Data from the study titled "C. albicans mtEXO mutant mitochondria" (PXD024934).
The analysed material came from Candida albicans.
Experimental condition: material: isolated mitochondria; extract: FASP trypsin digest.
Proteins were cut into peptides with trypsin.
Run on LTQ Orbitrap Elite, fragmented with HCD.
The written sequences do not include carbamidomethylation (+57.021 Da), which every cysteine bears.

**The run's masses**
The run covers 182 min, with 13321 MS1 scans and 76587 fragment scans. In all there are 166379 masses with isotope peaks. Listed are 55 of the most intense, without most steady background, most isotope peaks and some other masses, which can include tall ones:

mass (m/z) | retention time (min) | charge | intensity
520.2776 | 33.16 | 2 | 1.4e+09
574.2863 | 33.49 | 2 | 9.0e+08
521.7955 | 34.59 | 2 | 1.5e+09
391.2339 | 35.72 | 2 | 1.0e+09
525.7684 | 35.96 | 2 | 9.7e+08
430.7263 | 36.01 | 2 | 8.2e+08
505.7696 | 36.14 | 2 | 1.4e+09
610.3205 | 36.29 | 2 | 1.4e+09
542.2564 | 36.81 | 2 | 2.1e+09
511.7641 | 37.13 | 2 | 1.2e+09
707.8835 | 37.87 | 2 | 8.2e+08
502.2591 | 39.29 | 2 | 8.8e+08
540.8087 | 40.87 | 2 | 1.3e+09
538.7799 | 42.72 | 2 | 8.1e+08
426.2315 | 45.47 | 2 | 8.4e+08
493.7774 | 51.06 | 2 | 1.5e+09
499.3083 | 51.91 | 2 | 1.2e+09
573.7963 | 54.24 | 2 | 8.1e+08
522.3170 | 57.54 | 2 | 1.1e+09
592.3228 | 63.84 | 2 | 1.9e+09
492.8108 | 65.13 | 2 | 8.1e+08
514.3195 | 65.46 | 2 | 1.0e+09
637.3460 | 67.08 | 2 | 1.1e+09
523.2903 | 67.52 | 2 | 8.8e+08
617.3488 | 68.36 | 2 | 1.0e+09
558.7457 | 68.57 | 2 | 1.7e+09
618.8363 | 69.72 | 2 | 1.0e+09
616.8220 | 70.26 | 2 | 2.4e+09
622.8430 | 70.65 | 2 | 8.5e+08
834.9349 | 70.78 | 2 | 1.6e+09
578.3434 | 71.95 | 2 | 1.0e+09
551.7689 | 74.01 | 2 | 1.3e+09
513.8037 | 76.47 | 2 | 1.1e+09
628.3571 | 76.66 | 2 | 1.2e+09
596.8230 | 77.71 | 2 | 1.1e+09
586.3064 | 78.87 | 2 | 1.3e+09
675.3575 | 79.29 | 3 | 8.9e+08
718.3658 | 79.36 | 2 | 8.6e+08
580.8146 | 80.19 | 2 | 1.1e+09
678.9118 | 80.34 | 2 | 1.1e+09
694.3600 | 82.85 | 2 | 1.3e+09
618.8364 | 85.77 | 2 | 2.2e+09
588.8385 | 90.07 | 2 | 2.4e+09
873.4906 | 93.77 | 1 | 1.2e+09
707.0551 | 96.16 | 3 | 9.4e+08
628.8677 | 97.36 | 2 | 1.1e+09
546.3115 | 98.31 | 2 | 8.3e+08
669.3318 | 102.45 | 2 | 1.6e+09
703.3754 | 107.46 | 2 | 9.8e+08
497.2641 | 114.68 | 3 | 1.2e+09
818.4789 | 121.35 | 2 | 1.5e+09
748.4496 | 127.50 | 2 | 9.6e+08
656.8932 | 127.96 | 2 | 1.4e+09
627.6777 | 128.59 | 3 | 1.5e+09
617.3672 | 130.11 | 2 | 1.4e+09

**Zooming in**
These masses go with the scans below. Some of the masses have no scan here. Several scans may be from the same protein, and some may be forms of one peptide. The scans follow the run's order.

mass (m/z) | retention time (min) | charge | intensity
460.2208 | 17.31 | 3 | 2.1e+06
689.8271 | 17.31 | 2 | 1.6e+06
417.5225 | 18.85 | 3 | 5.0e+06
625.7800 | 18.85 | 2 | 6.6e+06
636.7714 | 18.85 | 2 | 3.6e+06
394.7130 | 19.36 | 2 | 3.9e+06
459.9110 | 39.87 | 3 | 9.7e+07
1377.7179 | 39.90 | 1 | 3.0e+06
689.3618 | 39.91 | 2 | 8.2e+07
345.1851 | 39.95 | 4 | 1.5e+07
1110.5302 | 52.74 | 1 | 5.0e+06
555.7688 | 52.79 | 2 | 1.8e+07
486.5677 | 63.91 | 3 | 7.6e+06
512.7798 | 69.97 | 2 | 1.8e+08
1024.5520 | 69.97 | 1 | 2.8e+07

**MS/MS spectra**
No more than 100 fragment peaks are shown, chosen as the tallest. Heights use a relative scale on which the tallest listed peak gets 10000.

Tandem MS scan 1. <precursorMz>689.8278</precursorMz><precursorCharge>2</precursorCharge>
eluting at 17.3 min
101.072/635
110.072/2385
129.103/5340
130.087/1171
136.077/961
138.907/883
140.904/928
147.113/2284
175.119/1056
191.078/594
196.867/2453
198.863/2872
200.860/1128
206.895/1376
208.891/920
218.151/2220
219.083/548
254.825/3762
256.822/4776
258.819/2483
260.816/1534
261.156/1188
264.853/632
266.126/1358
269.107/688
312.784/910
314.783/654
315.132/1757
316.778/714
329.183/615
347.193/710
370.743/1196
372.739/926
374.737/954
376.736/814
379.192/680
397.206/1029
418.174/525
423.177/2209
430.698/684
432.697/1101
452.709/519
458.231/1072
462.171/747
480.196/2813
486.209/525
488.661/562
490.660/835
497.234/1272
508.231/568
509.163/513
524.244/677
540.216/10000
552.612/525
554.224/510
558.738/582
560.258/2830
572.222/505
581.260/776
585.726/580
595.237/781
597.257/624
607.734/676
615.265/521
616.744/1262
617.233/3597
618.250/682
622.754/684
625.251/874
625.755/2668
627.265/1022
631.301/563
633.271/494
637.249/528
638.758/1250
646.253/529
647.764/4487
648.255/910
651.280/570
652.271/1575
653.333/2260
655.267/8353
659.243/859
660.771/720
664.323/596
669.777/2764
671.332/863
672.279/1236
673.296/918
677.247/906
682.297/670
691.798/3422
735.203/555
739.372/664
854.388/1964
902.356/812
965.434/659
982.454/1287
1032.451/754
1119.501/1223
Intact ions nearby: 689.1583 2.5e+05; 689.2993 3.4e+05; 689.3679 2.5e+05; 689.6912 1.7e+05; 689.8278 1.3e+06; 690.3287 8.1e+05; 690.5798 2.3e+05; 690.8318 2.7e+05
Fragment annotation:
147.113	y1 +K
218.151	y2 +A
347.193	y3 +E
854.388	y7
982.454	y8 +Q
1119.501	y9 +H
560.258	y9²⁺
397.206	b3 +KMH
452.709	b7²⁺
1032.451	b8 +Q
581.260	b9²⁺ +E
129.103	y1-H2O
130.087	y1-NH3
329.183	y3-H2O
458.231	y4-NH3
965.434	y8-NH3
379.192	b3-H2O
508.231	b4-NH3
101.072	imm(Q)
110.072	imm(H)
136.077	imm(Y)
Suggested sequence: KMHQSEYQEAK, near certain
Source protein: HIG1 domain-containing protein (CAALFM_C108610CA, Q59QA9)

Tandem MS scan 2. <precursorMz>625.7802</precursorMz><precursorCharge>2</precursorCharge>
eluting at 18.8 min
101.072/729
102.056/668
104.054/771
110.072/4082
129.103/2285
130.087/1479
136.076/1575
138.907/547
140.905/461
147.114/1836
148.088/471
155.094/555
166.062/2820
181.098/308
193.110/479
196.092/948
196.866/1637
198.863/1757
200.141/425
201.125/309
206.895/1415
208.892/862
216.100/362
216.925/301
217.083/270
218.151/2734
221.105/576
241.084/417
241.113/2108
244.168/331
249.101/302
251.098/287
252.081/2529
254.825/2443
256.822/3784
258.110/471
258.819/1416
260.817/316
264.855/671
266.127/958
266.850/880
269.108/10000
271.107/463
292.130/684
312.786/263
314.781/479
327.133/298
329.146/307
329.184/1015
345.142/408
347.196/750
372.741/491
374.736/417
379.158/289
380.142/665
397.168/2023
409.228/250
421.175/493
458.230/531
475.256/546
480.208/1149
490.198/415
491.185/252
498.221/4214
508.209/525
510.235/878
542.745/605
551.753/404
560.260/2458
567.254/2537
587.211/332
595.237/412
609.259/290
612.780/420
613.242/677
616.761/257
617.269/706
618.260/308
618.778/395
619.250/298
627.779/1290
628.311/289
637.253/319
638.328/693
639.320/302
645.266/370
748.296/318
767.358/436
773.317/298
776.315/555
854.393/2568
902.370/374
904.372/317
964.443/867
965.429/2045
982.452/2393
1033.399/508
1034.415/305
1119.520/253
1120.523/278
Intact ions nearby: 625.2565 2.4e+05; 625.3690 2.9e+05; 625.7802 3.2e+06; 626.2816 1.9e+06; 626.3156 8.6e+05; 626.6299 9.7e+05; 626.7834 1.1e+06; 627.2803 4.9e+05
Compared with scan 1, the neutral mass is about 128.10 Da lighter. Recurring here: that scan's y1, y2, y3, y7, y8, y9 and y9²⁺. Shifted by that mass: that scan's b3 to 269.108 (b2 here), b8 to 904.372 (b7 here).
Fragment annotation:
147.114	y1 +K
218.151	y2 +A
347.196	y3 +E
475.256	y4 +Q
767.358	y6 +EY
854.393	y7 +S
982.452	y8 +Q
1119.520	y9 +H
560.260	y9²⁺
269.108	b2 +MH
397.168	b3 +Q
613.242	b5 +SE
776.315	b6 +Y
904.372	b7 +Q
1033.399	b8 +E
129.103	y1-H2O
130.087	y1-NH3
200.141	y2-H2O
201.125	y2-NH3
329.184	y3-H2O
458.230	y4-NH3
964.443	y8-H2O
965.429	y8-NH3
551.753	y9-NH3²⁺
251.098	b2-H2O
379.158	b3-H2O
380.142	b3-NH3
595.237	b5-H2O
508.209	b8-H2O²⁺
241.113	a2
617.269	p-NH3²⁺
216.100	int QS
217.083	int SE
258.110	int QE
266.127	int HQ
292.130	int YQ
327.133	int QSE-H2O
329.146	int QEA
345.142	int QSE
421.175	int EYQ
101.072	imm(Q)
102.056	imm(E)
104.054	imm(M)
110.072	imm(H)
136.076	imm(Y)
1120.523	y9 isotope
Suggested sequence: MHQSEYQEAK, near certain
Source protein: HIG1 domain-containing protein (CAALFM_C108610CA, Q59QA9)

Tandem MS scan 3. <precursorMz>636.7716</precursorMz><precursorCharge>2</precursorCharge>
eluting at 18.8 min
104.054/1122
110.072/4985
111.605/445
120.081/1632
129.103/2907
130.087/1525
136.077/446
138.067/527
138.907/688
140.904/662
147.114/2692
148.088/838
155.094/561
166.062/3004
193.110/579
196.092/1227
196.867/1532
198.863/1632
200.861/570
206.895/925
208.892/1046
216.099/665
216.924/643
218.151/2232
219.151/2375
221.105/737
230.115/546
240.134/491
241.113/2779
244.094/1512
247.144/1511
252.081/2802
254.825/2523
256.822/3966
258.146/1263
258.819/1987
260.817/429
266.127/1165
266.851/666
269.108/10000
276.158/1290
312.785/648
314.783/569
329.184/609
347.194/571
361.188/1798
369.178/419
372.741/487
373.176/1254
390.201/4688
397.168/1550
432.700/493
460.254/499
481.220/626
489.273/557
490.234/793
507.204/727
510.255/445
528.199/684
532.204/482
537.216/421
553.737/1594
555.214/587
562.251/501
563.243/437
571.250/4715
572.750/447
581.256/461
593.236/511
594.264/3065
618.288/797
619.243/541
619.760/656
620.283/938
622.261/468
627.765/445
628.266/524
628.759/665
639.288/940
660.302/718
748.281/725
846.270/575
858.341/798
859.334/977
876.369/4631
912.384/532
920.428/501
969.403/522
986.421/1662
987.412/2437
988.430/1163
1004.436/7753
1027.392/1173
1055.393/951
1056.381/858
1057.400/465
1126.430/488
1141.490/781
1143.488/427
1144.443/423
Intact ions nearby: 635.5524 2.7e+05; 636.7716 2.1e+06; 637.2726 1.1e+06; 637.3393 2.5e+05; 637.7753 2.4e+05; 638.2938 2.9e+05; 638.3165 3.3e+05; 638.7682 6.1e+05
Relative to scan 2, this peptide measures about 21.98 Da heavier. Recurring here: that scan's b2, b3, y1 and y2. Shifted by that mass: that scan's b8 to 1055.393, y3 to 369.178, y7 to 876.369, y8 to 1004.436, y9 to 1141.490.
Fragment annotation:
147.114	y1 +K
218.151	y2 +A
369.178	y3 +E[Cation:Na]
660.302	y5 +YQ
876.369	y7 +SE
1004.436	y8 +Q
1141.490	y9 +H
571.250	y9²⁺
269.108	b2 +MH
397.168	b3 +Q
1055.393	b8
528.199	b8²⁺
1126.430	b9 +A
129.103	y1-H2O
130.087	y1-NH3
986.421	y8-H2O
987.412	y8-NH3
562.251	y9-H2O²⁺
241.113	a2
1027.392	a8
627.765	p-H2O²⁺
216.099	int QS
266.127	int HQ
104.054	imm(M)
110.072	imm(H)
136.077	imm(Y)
628.266	p-H2O²⁺ isotope
Suggested sequence: MHQSEYQEAK with a sodium ion in place of a proton (+21.982 Da) (unlocalised), very likely
Source protein: HIG1 domain-containing protein (CAALFM_C108610CA, Q59QA9)

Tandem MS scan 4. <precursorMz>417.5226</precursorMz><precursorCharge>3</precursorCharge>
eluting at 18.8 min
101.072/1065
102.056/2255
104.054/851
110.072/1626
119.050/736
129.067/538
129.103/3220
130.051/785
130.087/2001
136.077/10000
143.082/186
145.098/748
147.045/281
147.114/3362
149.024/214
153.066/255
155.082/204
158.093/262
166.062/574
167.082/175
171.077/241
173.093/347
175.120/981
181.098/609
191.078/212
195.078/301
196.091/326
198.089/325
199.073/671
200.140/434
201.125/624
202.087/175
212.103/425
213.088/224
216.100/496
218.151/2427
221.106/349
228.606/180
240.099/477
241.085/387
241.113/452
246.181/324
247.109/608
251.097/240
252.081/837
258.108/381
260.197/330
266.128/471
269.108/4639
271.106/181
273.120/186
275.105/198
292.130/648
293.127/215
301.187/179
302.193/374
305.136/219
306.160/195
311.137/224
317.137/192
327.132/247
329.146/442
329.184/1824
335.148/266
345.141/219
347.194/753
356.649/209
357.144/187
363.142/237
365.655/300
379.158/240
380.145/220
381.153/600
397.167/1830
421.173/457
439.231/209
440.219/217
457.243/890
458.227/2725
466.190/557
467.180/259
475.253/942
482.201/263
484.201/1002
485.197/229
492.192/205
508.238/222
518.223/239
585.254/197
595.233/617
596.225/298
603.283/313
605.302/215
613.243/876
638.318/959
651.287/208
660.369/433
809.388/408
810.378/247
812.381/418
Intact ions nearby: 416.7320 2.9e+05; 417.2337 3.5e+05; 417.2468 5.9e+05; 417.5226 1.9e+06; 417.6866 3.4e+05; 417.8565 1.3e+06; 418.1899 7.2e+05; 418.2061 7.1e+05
The same neutral mass as scan 2, in a different charge state and at about the same time. Shared peaks include scan 2's b2, b3, b5, y1, y2, y3 and y4.
Fragment annotation:
147.114	y1 +K
218.151	y2 +A
347.194	y3 +E
475.253	y4 +Q
638.318	y5 +Y
269.108	b2 +MH
397.167	b3 +Q
484.201	b4 +S
613.243	b5 +E
129.103	y1-H2O
130.087	y1-NH3
200.140	y2-H2O
201.125	y2-NH3
329.184	y3-H2O
457.243	y4-H2O
458.227	y4-NH3
251.097	b2-H2O
379.158	b3-H2O
380.145	b3-NH3
466.190	b4-H2O
595.233	b5-H2O
241.113	a2
198.089	int QS-H2O
216.100	int QS
240.099	int QE-H2O
258.108	int QE
266.128	int HQ
292.130	int YQ
311.137	int QEA-H2O
327.132	int QSE-H2O
329.146	int QEA
345.141	int QSE
421.173	int EYQ
482.201	int HQSE
101.072	imm(Q)
102.056	imm(E)
104.054	imm(M)
110.072	imm(H)
136.077	imm(Y)
Suggested sequence: MHQSEYQEAK, near certain
Source protein: HIG1 domain-containing protein (CAALFM_C108610CA, Q59QA9)

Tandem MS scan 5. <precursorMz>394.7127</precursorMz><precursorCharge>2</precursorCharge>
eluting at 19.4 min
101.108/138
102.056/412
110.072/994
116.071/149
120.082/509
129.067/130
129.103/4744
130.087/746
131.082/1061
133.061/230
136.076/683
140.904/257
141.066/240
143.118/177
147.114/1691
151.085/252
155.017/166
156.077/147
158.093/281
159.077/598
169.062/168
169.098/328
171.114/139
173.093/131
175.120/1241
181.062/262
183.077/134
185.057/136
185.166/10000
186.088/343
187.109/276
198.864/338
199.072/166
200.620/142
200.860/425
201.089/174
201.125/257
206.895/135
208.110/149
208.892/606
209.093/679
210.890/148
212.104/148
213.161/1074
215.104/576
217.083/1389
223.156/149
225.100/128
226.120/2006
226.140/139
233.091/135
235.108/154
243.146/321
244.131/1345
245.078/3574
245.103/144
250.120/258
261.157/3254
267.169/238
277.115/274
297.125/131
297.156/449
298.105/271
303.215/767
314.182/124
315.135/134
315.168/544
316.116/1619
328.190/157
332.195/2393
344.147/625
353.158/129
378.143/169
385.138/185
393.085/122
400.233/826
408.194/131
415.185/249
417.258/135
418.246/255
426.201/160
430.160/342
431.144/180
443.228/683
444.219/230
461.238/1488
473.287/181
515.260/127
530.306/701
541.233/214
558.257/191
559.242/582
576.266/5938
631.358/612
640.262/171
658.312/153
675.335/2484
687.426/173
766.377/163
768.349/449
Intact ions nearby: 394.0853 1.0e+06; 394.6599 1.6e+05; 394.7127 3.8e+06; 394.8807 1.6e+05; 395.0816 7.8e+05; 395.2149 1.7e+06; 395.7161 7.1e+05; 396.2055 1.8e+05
Fragment annotation:
147.114	y1 +K
261.157	y2 +N
332.195	y3 +A
461.238	y4 +E
576.266	y5 +D
675.335	y6 +V
213.161	b2 +LV
328.190	b3 +D
129.103	y1-H2O
130.087	y1-NH3
243.146	y2-H2O
244.131	y2-NH3
314.182	y3-H2O
315.168	y3-NH3
443.228	y4-H2O
558.257	y5-H2O
559.242	y5-NH3
658.312	y6-NH3
185.166	a2
158.093	int AN-CO
173.093	int EA-CO
183.077	int EA-H2O
186.088	int AN
187.109	int VD-CO
201.089	int EA
215.104	int VD
217.083	int DE-CO
245.078	int DE
298.105	int DEA-H2O
315.135	int EAN
316.116	int DEA
344.147	int VDE
415.185	int VDEA
430.160	int DEAN
101.108	imm(K)
102.056	imm(E)
Suggested sequence: LVDEANK, near certain
Source protein: HIG1 domain-containing protein (CAALFM_C108610CA, Q59QA9)

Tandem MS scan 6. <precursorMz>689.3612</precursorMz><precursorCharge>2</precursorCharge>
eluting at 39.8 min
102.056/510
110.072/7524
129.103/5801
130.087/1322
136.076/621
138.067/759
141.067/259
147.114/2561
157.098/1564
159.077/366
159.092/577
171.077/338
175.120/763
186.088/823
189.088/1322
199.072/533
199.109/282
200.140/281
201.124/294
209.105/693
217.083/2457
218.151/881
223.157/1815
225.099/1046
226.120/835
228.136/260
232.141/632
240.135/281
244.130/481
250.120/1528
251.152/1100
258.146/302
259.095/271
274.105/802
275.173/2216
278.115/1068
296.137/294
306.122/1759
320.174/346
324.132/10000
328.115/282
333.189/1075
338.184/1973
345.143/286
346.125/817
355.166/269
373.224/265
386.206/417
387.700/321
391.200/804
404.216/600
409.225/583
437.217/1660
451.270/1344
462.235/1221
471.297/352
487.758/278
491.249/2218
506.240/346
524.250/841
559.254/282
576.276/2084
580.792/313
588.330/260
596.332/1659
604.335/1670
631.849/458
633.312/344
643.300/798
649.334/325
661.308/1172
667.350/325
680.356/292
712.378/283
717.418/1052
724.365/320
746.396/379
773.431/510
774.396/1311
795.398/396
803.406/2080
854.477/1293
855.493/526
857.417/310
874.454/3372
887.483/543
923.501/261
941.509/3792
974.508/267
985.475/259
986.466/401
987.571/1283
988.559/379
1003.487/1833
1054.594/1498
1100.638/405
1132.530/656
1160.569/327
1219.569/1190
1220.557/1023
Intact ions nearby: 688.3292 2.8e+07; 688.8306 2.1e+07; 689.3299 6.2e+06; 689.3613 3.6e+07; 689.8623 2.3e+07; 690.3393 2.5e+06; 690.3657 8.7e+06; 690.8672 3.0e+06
Fragment annotation:
147.114	y1 +K
218.151	y2 +A
275.173	y3 +G
404.216	y4 +E
491.249	y5 +S
604.335	y6 +I
717.418	y7 +I
854.477	y8 +H
941.509	y9 +S
1054.594	y10 +I
596.332	y11²⁺ +H
631.849	y12²⁺ +A
324.132	b3 +DAH
437.217	b4 +I
524.250	b5 +S
661.308	b6 +H
774.396	b7 +I
387.700	b7²⁺
887.483	b8 +I
974.508	b9 +S
487.758	b9²⁺
1160.569	b11 +EG
580.792	b11²⁺
129.103	y1-H2O
130.087	y1-NH3
200.140	y2-H2O
201.124	y2-NH3
258.146	y3-NH3
386.206	y4-H2O
923.501	y9-H2O
306.122	b3-H2O
506.240	b5-H2O
643.300	b6-H2O
159.077	a2
296.137	a3
409.225	a4
633.312	a6
746.396	a7
680.356	p-H2O²⁺
189.088	int SE-CO
199.072	int SE-H2O
209.105	int AH
217.083	int SE
223.157	int HI-CO
225.099	int SH
251.152	int HI
274.105	int SEG
320.174	int HIS-H2O
338.184	int HIS
345.143	int SEGA
451.270	int ISHI
102.056	imm(E)
110.072	imm(H)
Suggested sequence: DAHISHIISEGAK, near certain
Source protein: HIG1 domain-containing protein (CAALFM_C108610CA, Q59QA9)
Probably mixed in: GVSEEANLNETGR, 2+, precursor 688.33. Ions: b2 157.098, y1 175.120, y2 232.141, b3 244.130, y3 333.189, y4 462.235, y5 576.276, y7 803.406, y9 1003.487, y10 1132.530, y11 1219.569

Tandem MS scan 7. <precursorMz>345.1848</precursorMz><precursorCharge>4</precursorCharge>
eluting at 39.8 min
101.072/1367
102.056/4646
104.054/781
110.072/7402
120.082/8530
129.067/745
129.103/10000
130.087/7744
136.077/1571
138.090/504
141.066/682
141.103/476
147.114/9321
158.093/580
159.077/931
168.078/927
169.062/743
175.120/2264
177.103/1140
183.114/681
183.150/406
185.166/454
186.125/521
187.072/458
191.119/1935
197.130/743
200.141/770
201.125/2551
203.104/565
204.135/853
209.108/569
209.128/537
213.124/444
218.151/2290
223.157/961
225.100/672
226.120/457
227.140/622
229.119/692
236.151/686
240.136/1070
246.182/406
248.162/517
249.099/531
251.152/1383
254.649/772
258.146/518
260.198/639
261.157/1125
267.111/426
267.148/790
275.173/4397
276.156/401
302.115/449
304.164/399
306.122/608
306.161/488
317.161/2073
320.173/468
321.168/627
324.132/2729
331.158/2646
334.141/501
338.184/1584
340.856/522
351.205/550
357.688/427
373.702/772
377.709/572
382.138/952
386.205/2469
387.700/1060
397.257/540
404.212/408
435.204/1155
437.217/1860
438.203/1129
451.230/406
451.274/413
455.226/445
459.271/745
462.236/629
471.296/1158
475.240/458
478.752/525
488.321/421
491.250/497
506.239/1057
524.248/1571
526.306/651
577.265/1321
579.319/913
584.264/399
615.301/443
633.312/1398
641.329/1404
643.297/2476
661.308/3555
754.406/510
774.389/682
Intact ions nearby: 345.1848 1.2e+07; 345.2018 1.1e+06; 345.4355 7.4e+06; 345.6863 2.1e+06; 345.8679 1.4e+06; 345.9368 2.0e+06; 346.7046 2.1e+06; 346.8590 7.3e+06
The same neutral mass as scan 6, at another charge and at about the same time. Shared peaks include scan 6's b6, b7, b7²⁺, y1, y2, y3, y4 and y5.
Fragment annotation:
147.114	y1 +K
218.151	y2 +A
275.173	y3 +G
138.090	y3²⁺
404.212	y4 +E
491.250	y5 +S
187.072	b2 +DA
324.132	b3 +H
437.217	b4 +I
524.248	b5 +S
661.308	b6 +H
331.158	b6²⁺
774.389	b7 +I
387.700	b7²⁺
129.103	y1-H2O
130.087	y1-NH3
200.141	y2-H2O
201.125	y2-NH3
258.146	y3-NH3
386.205	y4-H2O
169.062	b2-H2O
306.122	b3-H2O
506.239	b5-H2O
643.297	b6-H2O
478.752	b9-H2O²⁺
159.077	a2
633.312	a6
101.072	int GA-CO
129.067	int GA
223.157	int HI-CO
225.100	int SH
251.152	int HI
320.173	int HIS-H2O
338.184	int HIS
475.240	int HISH
102.056	imm(E)
110.072	imm(H)
Suggested sequence: DAHISHIISEGAK, near certain
Source protein: HIG1 domain-containing protein (CAALFM_C108610CA, Q59QA9)

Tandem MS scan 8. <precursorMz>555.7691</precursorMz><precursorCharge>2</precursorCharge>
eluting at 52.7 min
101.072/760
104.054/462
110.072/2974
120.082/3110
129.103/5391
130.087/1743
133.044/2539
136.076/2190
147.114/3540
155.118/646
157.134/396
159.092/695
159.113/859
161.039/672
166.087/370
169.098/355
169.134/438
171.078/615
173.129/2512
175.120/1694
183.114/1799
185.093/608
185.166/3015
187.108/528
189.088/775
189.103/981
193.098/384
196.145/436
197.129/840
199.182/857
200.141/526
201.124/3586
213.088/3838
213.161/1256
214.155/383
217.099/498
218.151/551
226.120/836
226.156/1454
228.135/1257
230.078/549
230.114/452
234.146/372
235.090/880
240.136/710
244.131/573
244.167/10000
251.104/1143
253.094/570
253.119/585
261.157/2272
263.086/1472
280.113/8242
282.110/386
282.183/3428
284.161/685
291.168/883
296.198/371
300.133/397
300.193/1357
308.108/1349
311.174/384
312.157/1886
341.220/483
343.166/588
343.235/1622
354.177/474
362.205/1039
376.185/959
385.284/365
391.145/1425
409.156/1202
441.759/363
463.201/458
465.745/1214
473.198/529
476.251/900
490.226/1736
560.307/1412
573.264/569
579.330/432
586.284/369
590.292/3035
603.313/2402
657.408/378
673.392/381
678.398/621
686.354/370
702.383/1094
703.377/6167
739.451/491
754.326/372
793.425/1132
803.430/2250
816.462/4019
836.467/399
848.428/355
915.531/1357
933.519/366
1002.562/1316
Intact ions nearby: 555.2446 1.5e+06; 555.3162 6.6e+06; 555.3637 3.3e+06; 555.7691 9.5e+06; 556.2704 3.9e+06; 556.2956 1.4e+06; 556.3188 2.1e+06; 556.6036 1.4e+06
Fragment annotation:
147.114	y1 +K
261.157	y2 +N
376.185	y3 +D
490.226	y4 +N
603.313	y5 +L
702.383	y6 +V
803.430	y7 +T
308.108	b2 +CF
409.156	b3 +T
129.103	y1-H2O
130.087	y1-NH3
244.131	y2-NH3
473.198	y4-NH3
586.284	y5-NH3
391.145	b3-H2O
133.044	a1
280.113	a2
343.166	int LND
120.082	imm(F)
Suggested sequence: CFTVLNDNK, near certain
Source protein: HIG1 domain-containing protein (CAALFM_C108610CA, Q59QA9)

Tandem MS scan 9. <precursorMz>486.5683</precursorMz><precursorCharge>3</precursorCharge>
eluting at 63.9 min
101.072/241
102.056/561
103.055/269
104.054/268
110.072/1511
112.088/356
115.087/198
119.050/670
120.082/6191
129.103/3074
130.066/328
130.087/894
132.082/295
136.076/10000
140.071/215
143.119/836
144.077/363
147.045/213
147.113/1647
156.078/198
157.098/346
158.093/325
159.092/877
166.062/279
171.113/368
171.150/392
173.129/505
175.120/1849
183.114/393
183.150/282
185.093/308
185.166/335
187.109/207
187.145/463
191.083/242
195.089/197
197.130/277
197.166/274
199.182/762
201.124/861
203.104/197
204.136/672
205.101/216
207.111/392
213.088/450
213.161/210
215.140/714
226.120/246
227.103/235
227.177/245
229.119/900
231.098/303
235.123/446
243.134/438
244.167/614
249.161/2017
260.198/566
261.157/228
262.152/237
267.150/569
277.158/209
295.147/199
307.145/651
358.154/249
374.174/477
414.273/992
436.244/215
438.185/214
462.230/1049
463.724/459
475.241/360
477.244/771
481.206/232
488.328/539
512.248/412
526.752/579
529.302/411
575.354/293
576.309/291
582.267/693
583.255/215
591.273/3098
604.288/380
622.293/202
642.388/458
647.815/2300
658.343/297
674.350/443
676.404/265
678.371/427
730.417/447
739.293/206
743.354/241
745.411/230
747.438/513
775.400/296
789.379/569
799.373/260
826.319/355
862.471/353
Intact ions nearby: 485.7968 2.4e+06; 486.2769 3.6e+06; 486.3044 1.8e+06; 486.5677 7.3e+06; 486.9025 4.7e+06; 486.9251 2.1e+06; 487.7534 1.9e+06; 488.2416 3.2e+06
Fragment annotation:
175.120	y1 +R
475.241	y3 +WN
604.288	y4 +E
462.230	y6²⁺ +YR
526.752	y7²⁺ +E
591.273	y8²⁺ +E
647.815	y9²⁺ +L
277.158	b2 +YL
158.093	y1-NH3
582.267	y8-H2O²⁺
249.161	a2
102.056	imm(E)
112.088	imm(R-NH3)
136.076	imm(Y)
159.092	imm(W)
Suggested sequence: YLEEYREWNR, near certain
Source protein: HIG1 domain-containing protein (CAALFM_C108610CA, Q59QA9)

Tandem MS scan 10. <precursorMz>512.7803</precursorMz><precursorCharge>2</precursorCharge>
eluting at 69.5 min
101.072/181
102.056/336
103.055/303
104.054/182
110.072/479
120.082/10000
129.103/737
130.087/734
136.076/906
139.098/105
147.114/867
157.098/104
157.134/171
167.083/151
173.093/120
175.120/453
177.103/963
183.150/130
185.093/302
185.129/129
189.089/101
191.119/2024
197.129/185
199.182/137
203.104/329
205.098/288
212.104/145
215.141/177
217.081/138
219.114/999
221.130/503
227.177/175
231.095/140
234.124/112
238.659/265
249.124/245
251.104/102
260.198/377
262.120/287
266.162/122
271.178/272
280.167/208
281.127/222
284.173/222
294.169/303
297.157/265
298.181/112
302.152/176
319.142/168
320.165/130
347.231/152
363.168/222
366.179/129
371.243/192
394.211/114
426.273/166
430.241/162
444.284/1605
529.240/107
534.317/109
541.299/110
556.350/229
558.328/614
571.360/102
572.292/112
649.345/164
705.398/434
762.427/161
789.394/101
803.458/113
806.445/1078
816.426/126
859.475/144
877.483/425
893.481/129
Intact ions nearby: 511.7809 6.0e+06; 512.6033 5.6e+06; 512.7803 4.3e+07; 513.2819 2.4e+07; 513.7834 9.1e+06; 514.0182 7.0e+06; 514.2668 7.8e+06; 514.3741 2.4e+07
Fragment annotation:
147.114	y1 +K
260.198	y2 +I
347.231	y3 +S
444.284	y4 +P
558.328	y5 +N
705.398	y6 +F
806.445	y7 +T
877.483	y8 +A
219.114	b2 +FA
320.165	b3 +T
129.103	y1-H2O
130.087	y1-NH3
426.273	y4-H2O
541.299	y5-NH3
859.475	y8-H2O
430.241	y8-H2O²⁺
302.152	b3-H2O
191.119	a2
157.098	int PS-CO
167.083	int PS-H2O
173.093	int AT
185.093	int PS
212.104	int NP
221.130	int TF-CO
234.124	int FN-CO
249.124	int TF
262.120	int FN
363.168	int TFN
120.082	imm(F)
Suggested sequence: FATFNPSIK, near certain
Source protein: HIG1 domain-containing protein (CAALFM_C108610CA, Q59QA9)

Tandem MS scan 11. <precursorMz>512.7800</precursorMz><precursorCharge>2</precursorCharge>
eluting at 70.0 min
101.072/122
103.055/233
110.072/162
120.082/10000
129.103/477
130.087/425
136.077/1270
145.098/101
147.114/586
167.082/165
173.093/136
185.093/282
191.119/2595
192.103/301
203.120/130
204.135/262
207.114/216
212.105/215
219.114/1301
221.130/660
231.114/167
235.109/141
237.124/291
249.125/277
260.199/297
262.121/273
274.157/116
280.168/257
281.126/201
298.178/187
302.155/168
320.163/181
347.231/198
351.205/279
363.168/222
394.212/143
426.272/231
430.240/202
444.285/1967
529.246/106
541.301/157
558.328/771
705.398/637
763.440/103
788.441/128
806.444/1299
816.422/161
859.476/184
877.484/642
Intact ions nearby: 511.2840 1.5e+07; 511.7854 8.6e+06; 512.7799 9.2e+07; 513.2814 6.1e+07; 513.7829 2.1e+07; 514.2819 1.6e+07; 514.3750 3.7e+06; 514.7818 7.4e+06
Same precursor as scan 10. The peaks in common include that scan's y1, y2, y3, y4, y5, y6, y7 and y8.
Fragment annotation:
147.114	y1 +K
260.199	y2 +I
347.231	y3 +S
444.285	y4 +P
558.328	y5 +N
705.398	y6 +F
806.444	y7 +T
877.484	y8 +A
219.114	b2 +FA
320.163	b3 +T
129.103	y1-H2O
130.087	y1-NH3
426.272	y4-H2O
541.301	y5-NH3
788.441	y7-H2O
859.476	y8-H2O
430.240	y8-H2O²⁺
302.155	b3-H2O
191.119	a2
145.098	int AT-CO
167.082	int PS-H2O
173.093	int AT
185.093	int PS
212.105	int NP
221.130	int TF-CO
231.114	int TF-H2O
249.125	int TF
262.121	int FN
280.168	int PSI-H2O
298.178	int PSI
363.168	int TFN
120.082	imm(F)
Suggested sequence: FATFNPSIK, near certain
Source protein: HIG1 domain-containing protein (CAALFM_C108610CA, Q59QA9)

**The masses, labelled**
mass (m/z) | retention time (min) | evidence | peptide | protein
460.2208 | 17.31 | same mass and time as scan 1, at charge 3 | KMHQSEYQEAK | HIG1 domain-containing protein (Q59QA9)
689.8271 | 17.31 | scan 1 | KMHQSEYQEAK | HIG1 domain-containing protein (Q59QA9)
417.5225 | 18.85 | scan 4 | MHQSEYQEAK | HIG1 domain-containing protein (Q59QA9)
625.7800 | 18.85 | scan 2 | MHQSEYQEAK | HIG1 domain-containing protein (Q59QA9)
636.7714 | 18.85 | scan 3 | MHQSEYQEAK, carrying a sodium ion in place of a proton (+21.982 Da) at an undetermined site | HIG1 domain-containing protein (Q59QA9)
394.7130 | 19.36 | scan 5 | LVDEANK | HIG1 domain-containing protein (Q59QA9)
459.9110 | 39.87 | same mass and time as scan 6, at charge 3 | DAHISHIISEGAK | HIG1 domain-containing protein (Q59QA9)
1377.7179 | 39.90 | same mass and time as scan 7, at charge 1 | DAHISHIISEGAK | HIG1 domain-containing protein (Q59QA9)
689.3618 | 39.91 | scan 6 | DAHISHIISEGAK | HIG1 domain-containing protein (Q59QA9)
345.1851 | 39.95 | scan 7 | DAHISHIISEGAK | HIG1 domain-containing protein (Q59QA9)
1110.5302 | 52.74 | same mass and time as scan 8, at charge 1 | CFTVLNDNK | HIG1 domain-containing protein (Q59QA9)
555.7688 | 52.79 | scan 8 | CFTVLNDNK | HIG1 domain-containing protein (Q59QA9)
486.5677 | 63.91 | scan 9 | YLEEYREWNR | HIG1 domain-containing protein (Q59QA9)
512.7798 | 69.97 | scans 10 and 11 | FATFNPSIK | HIG1 domain-containing protein (Q59QA9)
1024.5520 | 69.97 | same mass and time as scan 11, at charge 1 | FATFNPSIK | HIG1 domain-containing protein (Q59QA9)

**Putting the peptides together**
- Scans 1, 2, 3, 4, 5, 6, 7, 8, 9, 10 and 11: 7 peptides of HIG1 domain-containing protein (CAALFM_C108610CA, Q59QA9). These scans cover residues 10-22, 46-54, 80-100, 107-115 and 199-205 of its 213 residues.